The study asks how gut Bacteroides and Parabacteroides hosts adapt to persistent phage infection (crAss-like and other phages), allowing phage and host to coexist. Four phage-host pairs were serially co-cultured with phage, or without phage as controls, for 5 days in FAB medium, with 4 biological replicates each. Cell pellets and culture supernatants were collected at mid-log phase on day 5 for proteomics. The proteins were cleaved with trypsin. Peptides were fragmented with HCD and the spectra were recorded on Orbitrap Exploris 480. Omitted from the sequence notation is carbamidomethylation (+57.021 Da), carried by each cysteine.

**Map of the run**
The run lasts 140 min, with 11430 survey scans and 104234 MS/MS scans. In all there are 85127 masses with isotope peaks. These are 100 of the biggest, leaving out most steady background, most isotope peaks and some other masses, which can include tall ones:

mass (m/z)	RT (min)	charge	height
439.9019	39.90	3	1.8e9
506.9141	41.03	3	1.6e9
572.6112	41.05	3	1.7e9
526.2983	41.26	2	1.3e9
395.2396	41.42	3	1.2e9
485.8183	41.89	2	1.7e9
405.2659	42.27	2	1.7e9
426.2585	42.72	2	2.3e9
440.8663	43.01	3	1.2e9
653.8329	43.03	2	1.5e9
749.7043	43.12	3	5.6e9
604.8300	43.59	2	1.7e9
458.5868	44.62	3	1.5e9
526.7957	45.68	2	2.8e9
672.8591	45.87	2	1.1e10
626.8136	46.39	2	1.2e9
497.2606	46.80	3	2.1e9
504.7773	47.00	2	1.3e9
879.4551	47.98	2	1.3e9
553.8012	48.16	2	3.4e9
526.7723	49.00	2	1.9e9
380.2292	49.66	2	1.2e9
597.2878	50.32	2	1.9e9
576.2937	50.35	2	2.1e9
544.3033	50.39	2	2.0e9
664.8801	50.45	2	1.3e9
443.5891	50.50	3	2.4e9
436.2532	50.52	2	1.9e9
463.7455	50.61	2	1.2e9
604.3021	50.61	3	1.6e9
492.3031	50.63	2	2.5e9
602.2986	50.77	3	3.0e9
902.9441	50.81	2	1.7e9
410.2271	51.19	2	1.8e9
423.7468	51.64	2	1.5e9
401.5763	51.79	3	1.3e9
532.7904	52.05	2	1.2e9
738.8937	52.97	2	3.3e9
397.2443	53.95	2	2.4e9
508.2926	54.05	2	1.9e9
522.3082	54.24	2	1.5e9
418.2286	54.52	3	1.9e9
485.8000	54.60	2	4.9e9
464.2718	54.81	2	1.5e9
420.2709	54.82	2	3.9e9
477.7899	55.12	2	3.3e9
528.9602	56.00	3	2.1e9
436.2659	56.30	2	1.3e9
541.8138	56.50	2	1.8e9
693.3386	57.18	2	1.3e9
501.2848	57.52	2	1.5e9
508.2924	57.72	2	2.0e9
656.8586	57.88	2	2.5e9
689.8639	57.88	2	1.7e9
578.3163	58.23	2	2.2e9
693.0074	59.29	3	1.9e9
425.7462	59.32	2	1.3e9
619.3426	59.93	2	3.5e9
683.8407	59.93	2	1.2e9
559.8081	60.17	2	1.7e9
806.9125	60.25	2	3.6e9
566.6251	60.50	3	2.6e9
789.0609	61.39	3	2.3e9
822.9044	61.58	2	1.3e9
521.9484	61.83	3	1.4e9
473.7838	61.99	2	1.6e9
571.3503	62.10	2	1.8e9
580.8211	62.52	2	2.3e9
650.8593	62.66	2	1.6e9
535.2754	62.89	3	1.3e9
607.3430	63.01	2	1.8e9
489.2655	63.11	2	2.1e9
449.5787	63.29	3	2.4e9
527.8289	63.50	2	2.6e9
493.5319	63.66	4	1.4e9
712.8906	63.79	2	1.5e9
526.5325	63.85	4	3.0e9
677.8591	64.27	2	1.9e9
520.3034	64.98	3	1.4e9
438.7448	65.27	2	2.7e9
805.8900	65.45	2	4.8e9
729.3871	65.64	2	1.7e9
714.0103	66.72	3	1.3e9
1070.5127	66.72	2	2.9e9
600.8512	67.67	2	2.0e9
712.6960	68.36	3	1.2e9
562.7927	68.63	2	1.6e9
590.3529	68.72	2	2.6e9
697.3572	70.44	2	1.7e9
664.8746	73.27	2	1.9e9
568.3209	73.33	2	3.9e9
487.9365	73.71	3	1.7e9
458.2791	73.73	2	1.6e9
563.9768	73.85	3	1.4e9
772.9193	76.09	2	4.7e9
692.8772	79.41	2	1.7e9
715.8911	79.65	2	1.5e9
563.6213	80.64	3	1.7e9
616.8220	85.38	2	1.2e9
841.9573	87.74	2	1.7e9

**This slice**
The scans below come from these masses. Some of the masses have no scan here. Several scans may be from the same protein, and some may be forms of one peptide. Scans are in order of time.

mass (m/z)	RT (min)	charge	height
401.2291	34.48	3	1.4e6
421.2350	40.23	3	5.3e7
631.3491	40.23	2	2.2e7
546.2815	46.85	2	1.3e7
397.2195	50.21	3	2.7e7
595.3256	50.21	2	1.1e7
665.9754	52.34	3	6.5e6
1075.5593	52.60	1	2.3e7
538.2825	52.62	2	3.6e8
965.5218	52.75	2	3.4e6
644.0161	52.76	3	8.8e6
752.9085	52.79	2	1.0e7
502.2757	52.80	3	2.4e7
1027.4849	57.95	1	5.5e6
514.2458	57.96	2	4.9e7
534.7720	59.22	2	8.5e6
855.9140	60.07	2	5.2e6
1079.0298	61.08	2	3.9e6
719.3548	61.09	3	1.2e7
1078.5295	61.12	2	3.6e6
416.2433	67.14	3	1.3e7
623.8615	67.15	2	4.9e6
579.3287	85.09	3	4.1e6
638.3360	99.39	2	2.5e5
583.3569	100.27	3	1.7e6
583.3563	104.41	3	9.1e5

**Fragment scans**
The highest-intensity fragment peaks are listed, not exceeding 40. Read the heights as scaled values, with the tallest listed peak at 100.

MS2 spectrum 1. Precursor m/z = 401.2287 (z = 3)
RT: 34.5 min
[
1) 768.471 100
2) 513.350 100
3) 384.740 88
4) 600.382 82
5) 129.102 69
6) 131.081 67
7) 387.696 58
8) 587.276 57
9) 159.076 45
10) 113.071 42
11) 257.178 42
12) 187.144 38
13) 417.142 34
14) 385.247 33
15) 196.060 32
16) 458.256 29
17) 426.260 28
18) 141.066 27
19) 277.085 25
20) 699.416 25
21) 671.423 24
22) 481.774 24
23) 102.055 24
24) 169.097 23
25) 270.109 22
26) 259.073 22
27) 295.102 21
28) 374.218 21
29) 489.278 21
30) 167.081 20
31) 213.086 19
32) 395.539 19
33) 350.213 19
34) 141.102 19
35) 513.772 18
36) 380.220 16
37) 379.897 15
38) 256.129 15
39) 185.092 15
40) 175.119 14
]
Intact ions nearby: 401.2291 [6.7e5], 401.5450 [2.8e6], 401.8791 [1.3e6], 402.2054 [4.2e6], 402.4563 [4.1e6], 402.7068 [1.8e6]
Interpreted peaks: y4 = 513.350 | y4++ = 257.178 | y5 = 600.382 | y1-H2O = 129.102 | p-CH4SO+++ = 379.897
Best match: M(+15.99)NIINSPIRK, toss-up
From: Oligosaccharide flippase family protein (B5F32_15420, A0A1Y4I8N3, Parabacteroides distasonis), if the peptide is right

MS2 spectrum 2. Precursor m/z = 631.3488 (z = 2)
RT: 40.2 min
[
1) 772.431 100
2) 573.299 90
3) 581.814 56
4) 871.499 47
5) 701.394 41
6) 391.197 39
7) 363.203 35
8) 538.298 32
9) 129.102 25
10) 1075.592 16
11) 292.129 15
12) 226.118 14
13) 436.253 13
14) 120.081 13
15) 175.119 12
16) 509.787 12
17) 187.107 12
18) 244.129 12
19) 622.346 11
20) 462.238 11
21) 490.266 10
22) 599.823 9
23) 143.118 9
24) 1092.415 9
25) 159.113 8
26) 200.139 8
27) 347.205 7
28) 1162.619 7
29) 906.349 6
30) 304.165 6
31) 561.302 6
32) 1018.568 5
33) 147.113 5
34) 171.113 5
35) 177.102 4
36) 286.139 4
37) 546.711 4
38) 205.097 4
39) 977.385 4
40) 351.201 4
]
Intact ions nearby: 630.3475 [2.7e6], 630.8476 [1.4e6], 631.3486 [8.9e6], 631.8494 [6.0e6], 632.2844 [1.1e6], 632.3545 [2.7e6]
Interpreted peaks: y1 = 175.119 | y3 = 347.205 | y5 = 573.299 | y6 = 701.394 | y6++ = 351.201 | y7 = 772.431 | y8 = 871.499 | y8++ = 436.253 | y9 = 1018.568 | y9++ = 509.787 | y10 = 1075.592 | y10++ = 538.298 | y11 = 1162.619 | y11++ = 581.814 | b2 = 187.107 | b3 = 244.129 | b4 = 391.197 | b5 = 490.266 | b6 = 561.302 | b3-H2O = 226.118 | a2 = 159.113 | a4 = 363.203 | p-H2O++ = 622.346 | internal VA-CO = 143.118 | internal VA = 171.113 | internal GF-CO = 177.102 | internal AK = 200.139 | internal GF = 205.097 | internal SGF = 292.129 | internal GFV = 304.165 | imm F = 120.081
Best match: VSGFVAKPETAR, near certain
From: DNA mismatch repair protein MutL (mutL, A0AAQ0LJI0, Bacteroides intestinalis)

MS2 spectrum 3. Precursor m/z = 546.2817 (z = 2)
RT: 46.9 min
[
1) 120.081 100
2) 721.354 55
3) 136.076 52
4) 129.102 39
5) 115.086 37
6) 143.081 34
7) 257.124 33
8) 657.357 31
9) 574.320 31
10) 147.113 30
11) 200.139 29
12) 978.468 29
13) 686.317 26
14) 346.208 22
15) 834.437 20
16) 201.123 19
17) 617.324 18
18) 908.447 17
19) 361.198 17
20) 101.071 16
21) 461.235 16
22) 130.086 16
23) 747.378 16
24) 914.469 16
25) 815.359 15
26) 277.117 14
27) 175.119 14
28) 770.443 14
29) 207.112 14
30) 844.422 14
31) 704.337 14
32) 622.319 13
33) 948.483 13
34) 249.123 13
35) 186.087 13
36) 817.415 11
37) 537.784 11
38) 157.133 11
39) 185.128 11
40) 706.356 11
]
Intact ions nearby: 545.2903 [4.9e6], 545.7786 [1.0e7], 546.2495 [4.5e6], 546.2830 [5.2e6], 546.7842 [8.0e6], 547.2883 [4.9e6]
Interpreted peaks: y1 = 147.113 | y4 = 346.208 | y5 = 461.235 | y6 = 574.320 | y7 = 721.354 | y8 = 834.437 | y9 = 948.483 | b2 = 143.081 | b3 = 257.124 | y1-H2O = 129.102 | y1-NH3 = 130.086 | y2-H2O = 200.139 | y2-NH3 = 201.123 | y7-CH4SO = 657.357 | y8-CH4SO = 770.443 | y8-NH3 = 817.415 | a2 = 115.086
Best match: AANIM(+15.99)LDAGAK isolated at M+1, very likely
From: ribose-phosphate diphosphokinase (HMPREF2531_02219, A0A139LI78, Bacteroides intestinalis)

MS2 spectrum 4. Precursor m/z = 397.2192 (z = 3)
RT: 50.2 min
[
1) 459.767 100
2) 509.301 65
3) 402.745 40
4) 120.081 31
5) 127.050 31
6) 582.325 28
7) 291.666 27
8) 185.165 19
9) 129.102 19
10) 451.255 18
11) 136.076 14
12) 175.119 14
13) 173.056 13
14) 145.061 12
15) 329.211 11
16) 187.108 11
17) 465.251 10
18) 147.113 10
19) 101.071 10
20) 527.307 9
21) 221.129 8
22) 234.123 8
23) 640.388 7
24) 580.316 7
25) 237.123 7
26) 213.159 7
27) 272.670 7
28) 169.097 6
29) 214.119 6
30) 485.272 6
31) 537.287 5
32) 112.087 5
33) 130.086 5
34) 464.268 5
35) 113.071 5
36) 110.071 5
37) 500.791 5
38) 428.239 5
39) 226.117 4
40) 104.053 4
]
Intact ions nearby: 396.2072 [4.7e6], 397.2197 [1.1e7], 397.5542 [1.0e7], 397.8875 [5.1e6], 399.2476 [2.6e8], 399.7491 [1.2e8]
Interpreted peaks: y1 = 175.119 | y4++ = 272.670 | y5++ = 329.211 | y6++ = 402.745 | y7++ = 459.767 | y8++ = 509.301 | b2 = 173.056 | y3-NH3 = 428.239 | y4-NH3 = 527.307 | y5-NH3 = 640.388 | y7-NH3++ = 451.255 | y8-NH3++ = 500.791 | a2 = 145.061 | internal LV-CO = 185.165 | internal LV = 213.159 | internal VN = 214.119 | imm R-NH3 = 112.087 | imm F = 120.081
Best match: GDVNFLVNRR, near certain
From: FeS cluster assembly protein SufD (sufD, A0A6N2X2F4, Bacteroides intestinalis)

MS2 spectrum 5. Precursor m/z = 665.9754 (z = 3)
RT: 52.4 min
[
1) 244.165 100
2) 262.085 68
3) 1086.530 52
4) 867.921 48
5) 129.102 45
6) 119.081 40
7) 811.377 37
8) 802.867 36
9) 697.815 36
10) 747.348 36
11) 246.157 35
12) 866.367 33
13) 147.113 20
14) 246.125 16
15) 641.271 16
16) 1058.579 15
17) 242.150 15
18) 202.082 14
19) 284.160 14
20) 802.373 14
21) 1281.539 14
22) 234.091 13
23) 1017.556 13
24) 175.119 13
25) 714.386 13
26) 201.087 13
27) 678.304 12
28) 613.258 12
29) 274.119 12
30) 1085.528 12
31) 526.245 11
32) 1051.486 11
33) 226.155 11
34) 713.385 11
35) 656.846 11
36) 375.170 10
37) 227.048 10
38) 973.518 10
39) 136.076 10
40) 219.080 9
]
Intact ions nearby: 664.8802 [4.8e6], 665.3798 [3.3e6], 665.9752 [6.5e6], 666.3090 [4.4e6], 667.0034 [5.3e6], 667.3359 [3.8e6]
Interpreted peaks: y1 = 175.119 | y2 = 246.157 | y6 = 678.304 | y8 = 866.367 | y10 = 1051.486 | y10++ = 526.245 | y12 = 1281.539 | y12++ = 641.271 | y13++ = 697.815 | y14++ = 747.348 | y15++ = 811.377 | y16++ = 867.921 | b2 = 262.085 | b3 = 375.170 | y15-H2O++ = 802.373 | y15-NH3++ = 802.867 | a2 = 234.091 | internal MS = 219.080 | internal IQ = 242.150
Best match: TCIQVIDDGKGMSETDAR, near certain
From: DNA mismatch repair protein MutL (mutL, A0AAQ0LJI0, Bacteroides intestinalis)

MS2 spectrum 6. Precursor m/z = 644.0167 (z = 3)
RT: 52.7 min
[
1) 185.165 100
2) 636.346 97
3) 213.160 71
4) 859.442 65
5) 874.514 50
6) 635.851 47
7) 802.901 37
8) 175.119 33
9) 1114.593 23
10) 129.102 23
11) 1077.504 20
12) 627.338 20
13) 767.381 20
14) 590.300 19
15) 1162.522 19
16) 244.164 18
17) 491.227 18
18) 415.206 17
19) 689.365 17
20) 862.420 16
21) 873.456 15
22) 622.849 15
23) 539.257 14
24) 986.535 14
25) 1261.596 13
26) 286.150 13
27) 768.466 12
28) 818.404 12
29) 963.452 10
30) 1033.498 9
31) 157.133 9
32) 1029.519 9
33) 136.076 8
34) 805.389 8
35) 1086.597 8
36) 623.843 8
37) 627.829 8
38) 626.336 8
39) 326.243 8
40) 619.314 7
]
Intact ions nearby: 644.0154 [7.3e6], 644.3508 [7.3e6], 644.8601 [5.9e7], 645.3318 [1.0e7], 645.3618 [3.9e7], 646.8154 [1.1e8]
Interpreted peaks: y2 = 244.164 | y4 = 491.227 | y5 = 590.300 | y6 = 689.365 | y7 = 818.404 | y9 = 1033.498 | y11 = 1261.596 | y14++ = 767.381 | y15++ = 802.901 | y16++ = 859.442 | b2 = 213.160 | b3 = 326.243 | y1-H2O = 129.102 | a2 = 185.165
Best match: IVIAGSKVESQEVVSCPK, near certain
From: DNA mismatch repair protein MutL (mutL, A0AAQ0LJI0, Bacteroides intestinalis)
Another precursor seems to contribute: NGSRPTFLLGAR, charge 2, m/z 644.86; its peaks: y1 = 175.119 | b4 = 415.206 | b8 = 873.456 | y8 = 874.514 | b9 = 986.535 | b11 = 1114.593

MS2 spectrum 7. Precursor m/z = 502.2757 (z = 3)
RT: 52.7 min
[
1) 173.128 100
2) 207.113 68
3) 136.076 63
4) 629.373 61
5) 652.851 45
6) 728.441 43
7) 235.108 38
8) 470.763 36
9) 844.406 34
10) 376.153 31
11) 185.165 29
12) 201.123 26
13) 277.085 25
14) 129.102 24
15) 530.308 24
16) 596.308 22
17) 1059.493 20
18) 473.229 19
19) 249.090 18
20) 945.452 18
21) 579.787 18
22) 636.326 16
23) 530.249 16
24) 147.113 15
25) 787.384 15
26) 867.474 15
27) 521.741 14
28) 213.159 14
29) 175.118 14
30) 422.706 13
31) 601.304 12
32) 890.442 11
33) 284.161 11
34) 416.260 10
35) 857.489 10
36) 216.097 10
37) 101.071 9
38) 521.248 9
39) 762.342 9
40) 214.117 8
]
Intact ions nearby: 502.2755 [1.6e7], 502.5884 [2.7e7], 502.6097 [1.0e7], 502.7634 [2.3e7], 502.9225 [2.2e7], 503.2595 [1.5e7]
Interpreted peaks: y1 = 147.113 | y7 = 890.442 | y10++ = 596.308 | y11++ = 652.851 | b2 = 201.123 | y1-H2O = 129.102 | a2 = 173.128
Best match: TVLSTIKEEDIEK, very likely
From: DNA mismatch repair protein MutL (mutL, A0AAQ0LJI0, Bacteroides intestinalis)
Another precursor seems to contribute: M(+15.99)EVVNALGR, charge 2, m/z 502.76; its peaks: y1 = 175.118 | b2 = 277.085 | b3 = 376.153 | y4 = 416.260 | y5 = 530.308 | y6 = 629.373 | y7 = 728.441 | y8 = 857.489

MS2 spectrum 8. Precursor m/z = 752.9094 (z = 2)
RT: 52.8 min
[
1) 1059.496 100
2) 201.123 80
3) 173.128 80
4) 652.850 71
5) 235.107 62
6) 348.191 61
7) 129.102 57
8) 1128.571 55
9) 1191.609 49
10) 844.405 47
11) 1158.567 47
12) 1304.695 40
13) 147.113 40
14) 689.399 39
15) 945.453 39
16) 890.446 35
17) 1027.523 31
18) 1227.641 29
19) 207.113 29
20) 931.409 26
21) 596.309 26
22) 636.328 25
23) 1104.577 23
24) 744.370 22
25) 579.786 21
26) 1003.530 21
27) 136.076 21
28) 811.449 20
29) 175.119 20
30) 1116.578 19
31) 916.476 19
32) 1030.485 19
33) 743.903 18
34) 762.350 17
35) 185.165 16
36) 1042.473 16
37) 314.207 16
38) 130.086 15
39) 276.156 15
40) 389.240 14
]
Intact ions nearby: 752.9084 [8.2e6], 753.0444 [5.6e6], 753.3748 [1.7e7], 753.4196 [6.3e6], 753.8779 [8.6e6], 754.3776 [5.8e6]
The same neutral mass as scan 7, in a different charge state and at about the same time. Recurring here: scan 7's b2, y1, y7, y10++ and y11++.
Interpreted peaks: y1 = 147.113 | y2 = 276.156 | y3 = 389.240 | y6 = 762.350 | y7 = 890.446 | y8 = 1003.530 | y9 = 1104.577 | y10 = 1191.609 | y10++ = 596.309 | y11 = 1304.695 | y11++ = 652.850 | b2 = 201.123 | b3 = 314.207 | b10 = 1116.578 | y1-H2O = 129.102 | y1-NH3 = 130.086 | a2 = 173.128 | p-H2O++ = 743.903
Best match: TVLSTIKEEDIEK, near certain
From: DNA mismatch repair protein MutL (mutL, A0AAQ0LJI0, Bacteroides intestinalis)
Another precursor seems to contribute: NSKESAAADGVVTSEYITMKR, charge 3, m/z 753.04; its peaks: y1 = 175.119 | y6 = 811.449 | b10 = 931.409 | y8 = 1027.523 | b11 = 1030.485 | y9 = 1128.571 | y10 = 1227.641

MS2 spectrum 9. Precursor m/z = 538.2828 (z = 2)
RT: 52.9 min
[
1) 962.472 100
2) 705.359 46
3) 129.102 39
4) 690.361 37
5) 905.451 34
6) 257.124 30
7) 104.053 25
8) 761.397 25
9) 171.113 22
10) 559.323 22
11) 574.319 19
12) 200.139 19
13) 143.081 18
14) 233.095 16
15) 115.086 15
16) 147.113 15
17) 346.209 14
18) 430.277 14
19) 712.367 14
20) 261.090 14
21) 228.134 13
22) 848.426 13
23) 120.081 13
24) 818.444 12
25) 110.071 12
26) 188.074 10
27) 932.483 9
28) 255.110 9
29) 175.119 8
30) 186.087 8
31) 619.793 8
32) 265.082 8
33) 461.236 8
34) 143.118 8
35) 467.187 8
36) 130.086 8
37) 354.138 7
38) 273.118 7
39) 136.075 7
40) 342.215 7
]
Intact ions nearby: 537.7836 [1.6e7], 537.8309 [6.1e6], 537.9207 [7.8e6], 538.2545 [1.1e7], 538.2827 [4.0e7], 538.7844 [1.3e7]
Interpreted peaks: y1 = 175.119 | y4 = 430.277 | y5 = 559.323 | y6 = 690.361 | y7 = 761.397 | y8 = 848.426 | y9 = 905.451 | y10 = 962.472 | b2 = 171.113 | b3 = 228.134 | y3-NH3 = 342.215 | a2 = 143.118 | a3 = 200.139 | internal ME-CO = 233.095 | internal ME = 261.090 | internal GGSA = 273.118 | imm M = 104.053
Best match: IGGSAMEAIAR, near certain
From: ATP synthase subunit c (atpE, Q8A9V0, Bacteroides thetaiotaomicron)
Another precursor seems to contribute: AANIMLDAGAK, charge 2, m/z 537.78; its peaks: b2 = 143.081 | y1 = 147.113 | b3 = 257.124 | y4 = 346.209 | y5 = 461.236 | y6 = 574.319 | y7 = 705.359 | y8 = 818.444 | y9 = 932.483

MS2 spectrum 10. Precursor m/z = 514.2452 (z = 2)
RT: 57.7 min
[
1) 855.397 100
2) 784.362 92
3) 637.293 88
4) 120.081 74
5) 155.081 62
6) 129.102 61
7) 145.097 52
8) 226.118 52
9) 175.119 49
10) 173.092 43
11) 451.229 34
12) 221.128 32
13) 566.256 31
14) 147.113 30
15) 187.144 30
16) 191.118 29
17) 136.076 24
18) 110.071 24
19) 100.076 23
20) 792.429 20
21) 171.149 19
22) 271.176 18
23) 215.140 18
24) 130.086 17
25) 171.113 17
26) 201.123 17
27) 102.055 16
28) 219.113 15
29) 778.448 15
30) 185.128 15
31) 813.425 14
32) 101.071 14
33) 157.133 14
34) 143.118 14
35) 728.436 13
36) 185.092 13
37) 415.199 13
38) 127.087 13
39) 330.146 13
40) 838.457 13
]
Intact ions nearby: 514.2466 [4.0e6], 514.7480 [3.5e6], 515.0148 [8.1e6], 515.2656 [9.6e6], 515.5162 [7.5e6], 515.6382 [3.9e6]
Interpreted peaks: y1 = 175.119 | y3 = 451.229 | y4 = 566.256 | y5 = 637.293 | y6 = 784.362 | y7 = 855.397 | b2 = 173.092 | b2-H2O = 155.081 | b3-H2O = 226.118 | a2 = 145.097 | internal AF-CO = 191.118 | internal AF = 219.113 | imm E = 102.055 | imm F = 120.081
Best match: ATAFADFER, near certain
From: FeS cluster assembly protein SufD (sufD, A0A6N2X2F4, Bacteroides intestinalis)

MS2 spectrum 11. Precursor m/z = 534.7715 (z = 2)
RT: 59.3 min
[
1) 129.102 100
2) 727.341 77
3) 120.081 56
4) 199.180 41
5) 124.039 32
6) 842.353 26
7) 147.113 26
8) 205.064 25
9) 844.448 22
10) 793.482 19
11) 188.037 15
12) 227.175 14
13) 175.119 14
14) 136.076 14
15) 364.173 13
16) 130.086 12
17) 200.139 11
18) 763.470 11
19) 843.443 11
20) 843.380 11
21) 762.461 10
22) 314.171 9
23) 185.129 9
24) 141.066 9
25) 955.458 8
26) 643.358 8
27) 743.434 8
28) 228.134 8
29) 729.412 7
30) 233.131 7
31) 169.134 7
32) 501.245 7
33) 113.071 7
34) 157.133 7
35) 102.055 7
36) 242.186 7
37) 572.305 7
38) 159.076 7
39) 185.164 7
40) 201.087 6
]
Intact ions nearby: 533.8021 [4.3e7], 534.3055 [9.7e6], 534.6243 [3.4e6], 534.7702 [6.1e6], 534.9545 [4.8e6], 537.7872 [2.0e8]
Interpreted peaks: y1 = 175.119 | y3 = 501.245 | y5 = 727.341 | y5++ = 364.173 | y7 = 955.458 | b2 = 227.175 | a2 = 199.180 | imm E = 102.055 | imm Y = 136.076
Best match: LLDPEYYR, near certain
From: tRNA dimethylallyltransferase (miaA, A0AB37M9L0, Bacteroides intestinalis)

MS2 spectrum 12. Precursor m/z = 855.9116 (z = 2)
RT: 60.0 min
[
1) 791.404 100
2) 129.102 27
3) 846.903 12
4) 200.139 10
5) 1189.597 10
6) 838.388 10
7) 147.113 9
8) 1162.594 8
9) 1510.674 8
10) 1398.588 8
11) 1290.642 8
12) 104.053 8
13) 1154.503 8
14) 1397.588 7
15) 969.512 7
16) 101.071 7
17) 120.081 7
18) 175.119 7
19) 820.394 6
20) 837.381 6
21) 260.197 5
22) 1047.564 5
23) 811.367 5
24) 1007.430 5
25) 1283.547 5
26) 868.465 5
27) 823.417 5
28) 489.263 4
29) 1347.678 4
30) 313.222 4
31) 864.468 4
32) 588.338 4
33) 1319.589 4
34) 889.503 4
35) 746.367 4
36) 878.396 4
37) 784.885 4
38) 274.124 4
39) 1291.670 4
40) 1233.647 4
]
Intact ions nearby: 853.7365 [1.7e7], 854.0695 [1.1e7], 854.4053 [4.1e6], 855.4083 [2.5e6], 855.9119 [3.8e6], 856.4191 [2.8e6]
Interpreted peaks: y1 = 175.119 | y8 = 868.465 | y9 = 969.512 | y11 = 1189.597 | y12 = 1290.642 | y14++ = 784.885 | y15++ = 820.394 | b3 = 274.124 | imm M = 104.053 | imm F = 120.081
Best match: AAMFTGYTSHEVGLAR, very likely
From: Choline-sulfatase (betC_1, A0A6N2X024, Bacteroides intestinalis)
Another precursor seems to contribute: AKLNEFENEEDMLK, charge 2, m/z 855.41; its peaks: y1 = 147.113 | b2 = 200.139 | y2 = 260.197 | b3 = 313.222 | y7 = 878.396 | y8 = 1007.430 | y9 = 1154.503 | y10 = 1283.547 | y11 = 1397.588 | y12 = 1510.674

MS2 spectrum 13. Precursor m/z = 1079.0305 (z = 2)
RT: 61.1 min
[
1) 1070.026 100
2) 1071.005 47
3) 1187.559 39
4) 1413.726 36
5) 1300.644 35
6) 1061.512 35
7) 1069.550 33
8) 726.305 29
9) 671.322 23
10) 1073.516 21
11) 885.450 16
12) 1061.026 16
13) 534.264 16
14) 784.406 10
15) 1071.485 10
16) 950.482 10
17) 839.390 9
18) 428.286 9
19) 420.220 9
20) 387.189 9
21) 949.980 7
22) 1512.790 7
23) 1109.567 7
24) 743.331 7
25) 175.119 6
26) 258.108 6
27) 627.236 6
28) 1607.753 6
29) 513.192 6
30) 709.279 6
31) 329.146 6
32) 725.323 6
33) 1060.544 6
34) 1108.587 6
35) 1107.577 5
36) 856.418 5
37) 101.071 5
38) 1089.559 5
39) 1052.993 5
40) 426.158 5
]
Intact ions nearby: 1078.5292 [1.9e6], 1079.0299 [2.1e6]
Interpreted peaks: y1 = 175.119 | y4 = 420.220 | y5 = 534.264 | y6 = 671.322 | y7 = 784.406 | y8 = 885.450 | y10 = 1073.516 | y11 = 1187.559 | y12 = 1300.644 | y13 = 1413.726 | y14 = 1512.790 | y18++ = 949.980 | b2 = 258.108 | b3 = 329.146 | b7 = 743.331 | b8 = 856.418 | b4-NH3 = 426.158 | b5-NH3 = 513.192 | b6-NH3 = 627.236 | b7-H2O = 725.323 | b7-NH3 = 726.305 | b8-NH3 = 839.390 | a1 = 101.071 | p-NH3++ = 1070.026 | y18++ iso1 = 950.482
Best match: QEANSNVLLNGMTLHNGTSR isolated at M+1, near certain
From: FeS cluster assembly protein SufD (sufD, A0A6N2X2F4, Bacteroides intestinalis)

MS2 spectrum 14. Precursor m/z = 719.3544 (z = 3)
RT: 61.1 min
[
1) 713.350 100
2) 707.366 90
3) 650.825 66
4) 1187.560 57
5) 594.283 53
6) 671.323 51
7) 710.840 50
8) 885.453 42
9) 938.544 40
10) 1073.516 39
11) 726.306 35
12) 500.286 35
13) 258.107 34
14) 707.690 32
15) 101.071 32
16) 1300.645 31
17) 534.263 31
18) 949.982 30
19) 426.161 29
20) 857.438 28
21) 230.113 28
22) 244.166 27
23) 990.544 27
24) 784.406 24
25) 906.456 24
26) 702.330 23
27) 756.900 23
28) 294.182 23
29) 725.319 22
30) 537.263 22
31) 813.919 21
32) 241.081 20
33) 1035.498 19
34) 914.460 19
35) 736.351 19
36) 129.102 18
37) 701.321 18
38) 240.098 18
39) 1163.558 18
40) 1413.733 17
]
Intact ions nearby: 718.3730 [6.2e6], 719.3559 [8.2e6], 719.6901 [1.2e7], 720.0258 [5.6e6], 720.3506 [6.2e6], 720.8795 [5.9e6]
Interpreted peaks: y5 = 534.263 | y6 = 671.323 | y7 = 784.406 | y8 = 885.453 | y10 = 1073.516 | y10++ = 537.263 | y11 = 1187.560 | y11++ = 594.283 | y12 = 1300.645 | y12++ = 650.825 | y13 = 1413.733 | y13++ = 707.366 | y14++ = 756.900 | y15++ = 813.919 | y16++ = 857.438 | y17++ = 914.460 | y18++ = 949.982 | b2 = 258.107 | b2-H2O = 240.098 | b2-NH3 = 241.081 | b4-NH3 = 426.161 | b7-H2O = 725.319 | b7-NH3 = 726.306 | a1 = 101.071 | a2 = 230.113 | p-H2O+++ = 713.350
Best match: QEANSNVLLNGMTLHNGTSR, near certain
From: FeS cluster assembly protein SufD (sufD, A0A6N2X2F4, Bacteroides intestinalis)
Another precursor seems to contribute: QFQEGLAEYEPK, charge 2, m/z 719.84; its peaks: y2 = 244.166 | y6 = 736.351 | y8 = 906.456 | y9 = 1035.498 | y10 = 1163.558

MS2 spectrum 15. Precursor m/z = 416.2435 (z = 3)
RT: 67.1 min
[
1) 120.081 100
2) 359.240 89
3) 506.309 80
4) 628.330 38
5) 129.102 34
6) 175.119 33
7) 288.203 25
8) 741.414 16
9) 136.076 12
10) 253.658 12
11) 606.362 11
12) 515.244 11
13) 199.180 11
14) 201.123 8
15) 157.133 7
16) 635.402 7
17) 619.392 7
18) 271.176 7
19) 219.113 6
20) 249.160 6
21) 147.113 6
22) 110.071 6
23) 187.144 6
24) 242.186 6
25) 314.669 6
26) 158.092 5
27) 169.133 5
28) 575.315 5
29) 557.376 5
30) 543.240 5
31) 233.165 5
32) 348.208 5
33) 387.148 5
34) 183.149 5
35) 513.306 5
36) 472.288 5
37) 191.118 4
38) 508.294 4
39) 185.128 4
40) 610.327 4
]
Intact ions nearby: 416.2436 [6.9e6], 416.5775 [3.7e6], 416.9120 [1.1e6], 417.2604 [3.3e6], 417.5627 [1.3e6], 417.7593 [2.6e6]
Interpreted peaks: y1 = 175.119 | y2 = 288.203 | y3 = 359.240 | y4 = 506.309 | y4++ = 253.658 | y5 = 619.392 | b2 = 242.186 | b5 = 513.306 | b6 = 628.330 | b6++ = 314.669 | b7 = 741.414 | y1-NH3 = 158.092 | y2-NH3 = 271.176 | internal AL-CO = 157.133 | internal AL = 185.128 | internal FA-CO = 191.118 | internal FA = 219.113 | internal EAAD = 387.148 | imm F = 120.081
Best match: IKEAADLFALR, near certain
From: DNA mismatch repair protein MutL (mutL, A0AAQ0LJI0, Bacteroides intestinalis)

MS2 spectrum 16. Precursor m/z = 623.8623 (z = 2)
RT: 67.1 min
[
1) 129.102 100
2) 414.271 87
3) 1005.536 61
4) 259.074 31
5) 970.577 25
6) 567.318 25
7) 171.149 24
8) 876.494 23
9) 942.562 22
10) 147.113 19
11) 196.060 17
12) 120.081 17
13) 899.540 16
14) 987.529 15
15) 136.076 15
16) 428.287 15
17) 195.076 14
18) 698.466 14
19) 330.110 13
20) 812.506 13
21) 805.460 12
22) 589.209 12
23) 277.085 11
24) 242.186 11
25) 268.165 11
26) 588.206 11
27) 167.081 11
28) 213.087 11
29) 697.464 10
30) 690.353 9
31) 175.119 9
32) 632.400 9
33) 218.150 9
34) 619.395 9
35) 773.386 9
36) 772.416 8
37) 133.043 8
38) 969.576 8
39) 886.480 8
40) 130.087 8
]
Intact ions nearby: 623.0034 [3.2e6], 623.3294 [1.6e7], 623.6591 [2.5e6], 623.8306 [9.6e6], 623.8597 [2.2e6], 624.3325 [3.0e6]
Same neutral mass as scan 15, at another charge and at about the same time. The peaks in common include that scan's b2, y1 and y5.
Interpreted peaks: y1 = 175.119 | y5 = 619.395 | y7 = 805.460 | y8 = 876.494 | y9 = 1005.536 | y10++ = 567.318 | b2 = 242.186 | y9-H2O = 987.529 | imm F = 120.081
Best match: IKEAADLFALR, near certain
From: DNA mismatch repair protein MutL (mutL, A0AAQ0LJI0, Bacteroides intestinalis)

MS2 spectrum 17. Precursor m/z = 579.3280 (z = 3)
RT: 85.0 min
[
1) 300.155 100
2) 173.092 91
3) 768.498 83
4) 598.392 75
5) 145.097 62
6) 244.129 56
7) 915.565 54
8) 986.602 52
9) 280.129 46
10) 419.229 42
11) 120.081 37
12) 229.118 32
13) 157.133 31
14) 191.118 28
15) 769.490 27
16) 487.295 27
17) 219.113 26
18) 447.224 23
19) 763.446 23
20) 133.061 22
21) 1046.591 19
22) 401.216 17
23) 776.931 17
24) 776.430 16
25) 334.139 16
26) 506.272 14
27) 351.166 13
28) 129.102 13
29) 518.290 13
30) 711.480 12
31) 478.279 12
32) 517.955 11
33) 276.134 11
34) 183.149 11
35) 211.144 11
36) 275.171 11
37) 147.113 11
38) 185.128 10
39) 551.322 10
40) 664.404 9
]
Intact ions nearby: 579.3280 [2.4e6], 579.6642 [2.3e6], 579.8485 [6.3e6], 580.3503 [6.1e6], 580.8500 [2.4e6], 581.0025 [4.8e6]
Interpreted peaks: y1 = 147.113 | y5 = 551.322 | y6 = 664.404 | y10 = 1046.591 | y15++ = 776.430 | y15+++ = 517.955 | b2 = 185.128 | y1-H2O = 129.102 | a2 = 157.133 | imm F = 120.081 | y15+++ iso1 = 518.290 | y15++ iso1 = 776.931
Best match: ALPASHLPEGVIFGSLK, very likely
From: FeS cluster assembly protein SufD (sufD, A0A6N2X2F4, Bacteroides intestinalis)
Another precursor seems to contribute: TAAFGLPLIQK, charge 2, m/z 579.85; its peaks: b2 = 173.092 | b3 = 244.129 | y2 = 275.171 | y5 = 598.392 | y6 = 711.480 | y7 = 768.498 | y8 = 915.565 | y9 = 986.602

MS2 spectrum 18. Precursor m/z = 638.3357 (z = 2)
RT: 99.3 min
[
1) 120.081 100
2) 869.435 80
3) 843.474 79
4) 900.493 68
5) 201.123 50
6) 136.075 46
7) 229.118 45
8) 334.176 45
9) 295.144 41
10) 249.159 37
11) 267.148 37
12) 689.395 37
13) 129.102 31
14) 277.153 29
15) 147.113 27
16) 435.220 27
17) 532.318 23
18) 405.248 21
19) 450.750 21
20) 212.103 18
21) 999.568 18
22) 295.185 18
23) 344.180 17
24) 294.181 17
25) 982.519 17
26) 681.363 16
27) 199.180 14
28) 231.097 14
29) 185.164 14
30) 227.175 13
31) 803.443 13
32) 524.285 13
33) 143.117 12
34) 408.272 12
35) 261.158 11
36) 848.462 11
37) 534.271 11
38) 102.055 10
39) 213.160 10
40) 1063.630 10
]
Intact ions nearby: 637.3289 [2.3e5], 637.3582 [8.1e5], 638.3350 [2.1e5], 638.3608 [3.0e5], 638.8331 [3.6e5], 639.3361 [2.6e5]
Interpreted peaks: y1 = 147.113 | y6 = 689.395 | y7 = 803.443 | y8 = 900.493 | y8++ = 450.750 | y9++ = 524.285 | b2 = 229.118 | y1-H2O = 129.102 | a2 = 201.123 | imm F = 120.081
Best match: DLFPNPQGFLK, likely
From: DUF5110 domain-containing protein (EAJ06_22745, A0A4V1YTQ5, Bacteroides intestinalis), if the peptide is right
Another precursor seems to contribute: YLGVPLVLCNK, charge 2, m/z 638.36; its peaks: y2 = 261.158 | b2 = 277.153 | b3 = 334.176 | y4 = 534.271 | y7 = 843.474 | y9 = 999.568

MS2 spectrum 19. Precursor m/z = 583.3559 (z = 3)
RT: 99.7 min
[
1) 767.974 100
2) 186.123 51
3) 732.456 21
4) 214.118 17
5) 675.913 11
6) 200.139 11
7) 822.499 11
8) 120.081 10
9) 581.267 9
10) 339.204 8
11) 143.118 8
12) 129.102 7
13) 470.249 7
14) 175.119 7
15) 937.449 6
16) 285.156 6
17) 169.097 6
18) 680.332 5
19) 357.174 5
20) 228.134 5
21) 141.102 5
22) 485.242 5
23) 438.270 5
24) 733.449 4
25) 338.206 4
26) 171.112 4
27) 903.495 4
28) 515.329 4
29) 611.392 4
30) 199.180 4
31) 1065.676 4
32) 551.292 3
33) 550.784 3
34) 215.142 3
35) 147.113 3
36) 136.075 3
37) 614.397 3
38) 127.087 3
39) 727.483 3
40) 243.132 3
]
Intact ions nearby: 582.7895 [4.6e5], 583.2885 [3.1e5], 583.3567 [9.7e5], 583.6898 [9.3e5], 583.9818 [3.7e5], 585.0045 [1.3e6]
Interpreted peaks: y1 = 175.119 | y4 = 515.329 | y5 = 614.397 | y6 = 727.483 | y9 = 1065.676 | y10++ = 611.392 | y11++ = 675.913 | y12++ = 732.456 | y13++ = 767.974 | b2 = 214.118 | b3 = 285.156 | a2 = 186.123 | internal VA-CO = 143.118 | internal VA = 171.112 | internal NI-CO = 200.139 | internal NI = 228.134 | internal LE = 243.132 | internal PIQ = 339.204
Best match: NVALERPIQLVNILR, near certain
From: FeS cluster assembly protein SufD (sufD, A0A6N2X2F4, Bacteroides intestinalis)

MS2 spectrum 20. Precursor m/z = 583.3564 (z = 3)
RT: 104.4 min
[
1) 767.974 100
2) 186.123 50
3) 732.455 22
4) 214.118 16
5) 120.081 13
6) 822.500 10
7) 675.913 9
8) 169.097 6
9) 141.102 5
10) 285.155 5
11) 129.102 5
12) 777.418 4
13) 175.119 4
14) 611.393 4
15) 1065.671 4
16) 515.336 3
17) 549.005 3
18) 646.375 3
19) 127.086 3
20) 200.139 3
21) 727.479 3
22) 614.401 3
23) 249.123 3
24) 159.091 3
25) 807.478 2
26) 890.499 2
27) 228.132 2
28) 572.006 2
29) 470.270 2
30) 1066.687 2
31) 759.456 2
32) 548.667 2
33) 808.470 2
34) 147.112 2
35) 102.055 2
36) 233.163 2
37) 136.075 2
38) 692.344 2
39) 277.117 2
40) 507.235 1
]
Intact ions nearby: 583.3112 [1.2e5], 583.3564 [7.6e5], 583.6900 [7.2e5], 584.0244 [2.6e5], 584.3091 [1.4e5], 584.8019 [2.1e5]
Same precursor as scan 19, but 5 min later. The peaks in common include that scan's y1, y5, y6, y9, y10++, y11++, y12++ and y13++.
Interpreted peaks: y1 = 175.119 | y5 = 614.401 | y6 = 727.479 | y9 = 1065.671 | y10++ = 611.393 | y11++ = 675.913 | y12++ = 732.455 | y13++ = 767.974 | b2 = 214.118 | b3 = 285.155 | y13-NH3++ = 759.456 | a2 = 186.123 | internal NI-CO = 200.139 | internal NI = 228.132 | internal ALER = 470.270 | imm E = 102.055
Best match: NVALERPIQLVNILR, near certain
From: FeS cluster assembly protein SufD (sufD, A0A6N2X2F4, Bacteroides intestinalis)

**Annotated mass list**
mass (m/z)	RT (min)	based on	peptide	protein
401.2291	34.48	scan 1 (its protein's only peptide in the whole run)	M(+15.99)NIINSPIRK (uncertain)	Oligosaccharide flippase family protein (A0A1Y4I8N3), if the peptide is right (rests on one peptide)
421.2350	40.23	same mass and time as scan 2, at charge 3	VSGFVAKPETAR	mutL
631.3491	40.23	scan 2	VSGFVAKPETAR	mutL
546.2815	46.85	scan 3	AANIM(+15.99)LDAGAK isolated at M+1	ribose-phosphate diphosphokinase (A0A139LI78)
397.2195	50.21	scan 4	GDVNFLVNRR	sufD
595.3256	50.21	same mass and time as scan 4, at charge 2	GDVNFLVNRR	sufD
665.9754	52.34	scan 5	TCIQVIDDGKGMSETDAR	mutL
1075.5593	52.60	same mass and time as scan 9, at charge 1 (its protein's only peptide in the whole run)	IGGSAMEAIAR	atpE (rests on one peptide)
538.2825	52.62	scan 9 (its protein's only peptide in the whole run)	IGGSAMEAIAR	atpE (rests on one peptide)
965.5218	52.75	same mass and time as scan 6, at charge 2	IVIAGSKVESQEVVSCPK	mutL
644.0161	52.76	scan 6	IVIAGSKVESQEVVSCPK	mutL
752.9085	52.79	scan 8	TVLSTIKEEDIEK	mutL
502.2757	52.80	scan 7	TVLSTIKEEDIEK	mutL
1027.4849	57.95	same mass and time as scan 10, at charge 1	ATAFADFER	sufD
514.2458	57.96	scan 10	ATAFADFER	sufD
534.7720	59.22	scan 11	LLDPEYYR	miaA
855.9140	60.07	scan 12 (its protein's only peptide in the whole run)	AAMFTGYTSHEVGLAR	Choline-sulfatase (A0A6N2X024) (rests on one peptide)
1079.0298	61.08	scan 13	QEANSNVLLNGMTLHNGTSR isolated at M+1	sufD
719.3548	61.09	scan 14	QEANSNVLLNGMTLHNGTSR	sufD
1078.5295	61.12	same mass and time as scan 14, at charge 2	QEANSNVLLNGMTLHNGTSR	sufD
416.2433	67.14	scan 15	IKEAADLFALR	mutL
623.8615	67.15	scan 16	IKEAADLFALR	mutL
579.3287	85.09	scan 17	ALPASHLPEGVIFGSLK	sufD
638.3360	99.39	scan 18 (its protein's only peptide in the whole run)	DLFPNPQGFLK (uncertain)	DUF5110 domain-containing protein (A0A4V1YTQ5), if the peptide is right (rests on one peptide)
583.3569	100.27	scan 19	NVALERPIQLVNILR	sufD
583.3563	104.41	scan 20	NVALERPIQLVNILR	sufD

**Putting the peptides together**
- Scans 2, 5, 6, 7, 8, 15 and 16: 5 peptides of DNA mismatch repair protein MutL (mutL, A0AAQ0LJI0, Bacteroides intestinalis). These scans cover residues 54-71, 82-92, 125-142, 233-244 and 626-638 of its 642 residues.
- Scans 4, 10, 13, 14, 17, 19 and 20: 5 peptides of FeS cluster assembly protein SufD (sufD, A0A6N2X2F4, Bacteroides intestinalis). These scans cover residues 31-39, 103-119, 163-187 and 250-269 of its 447 residues.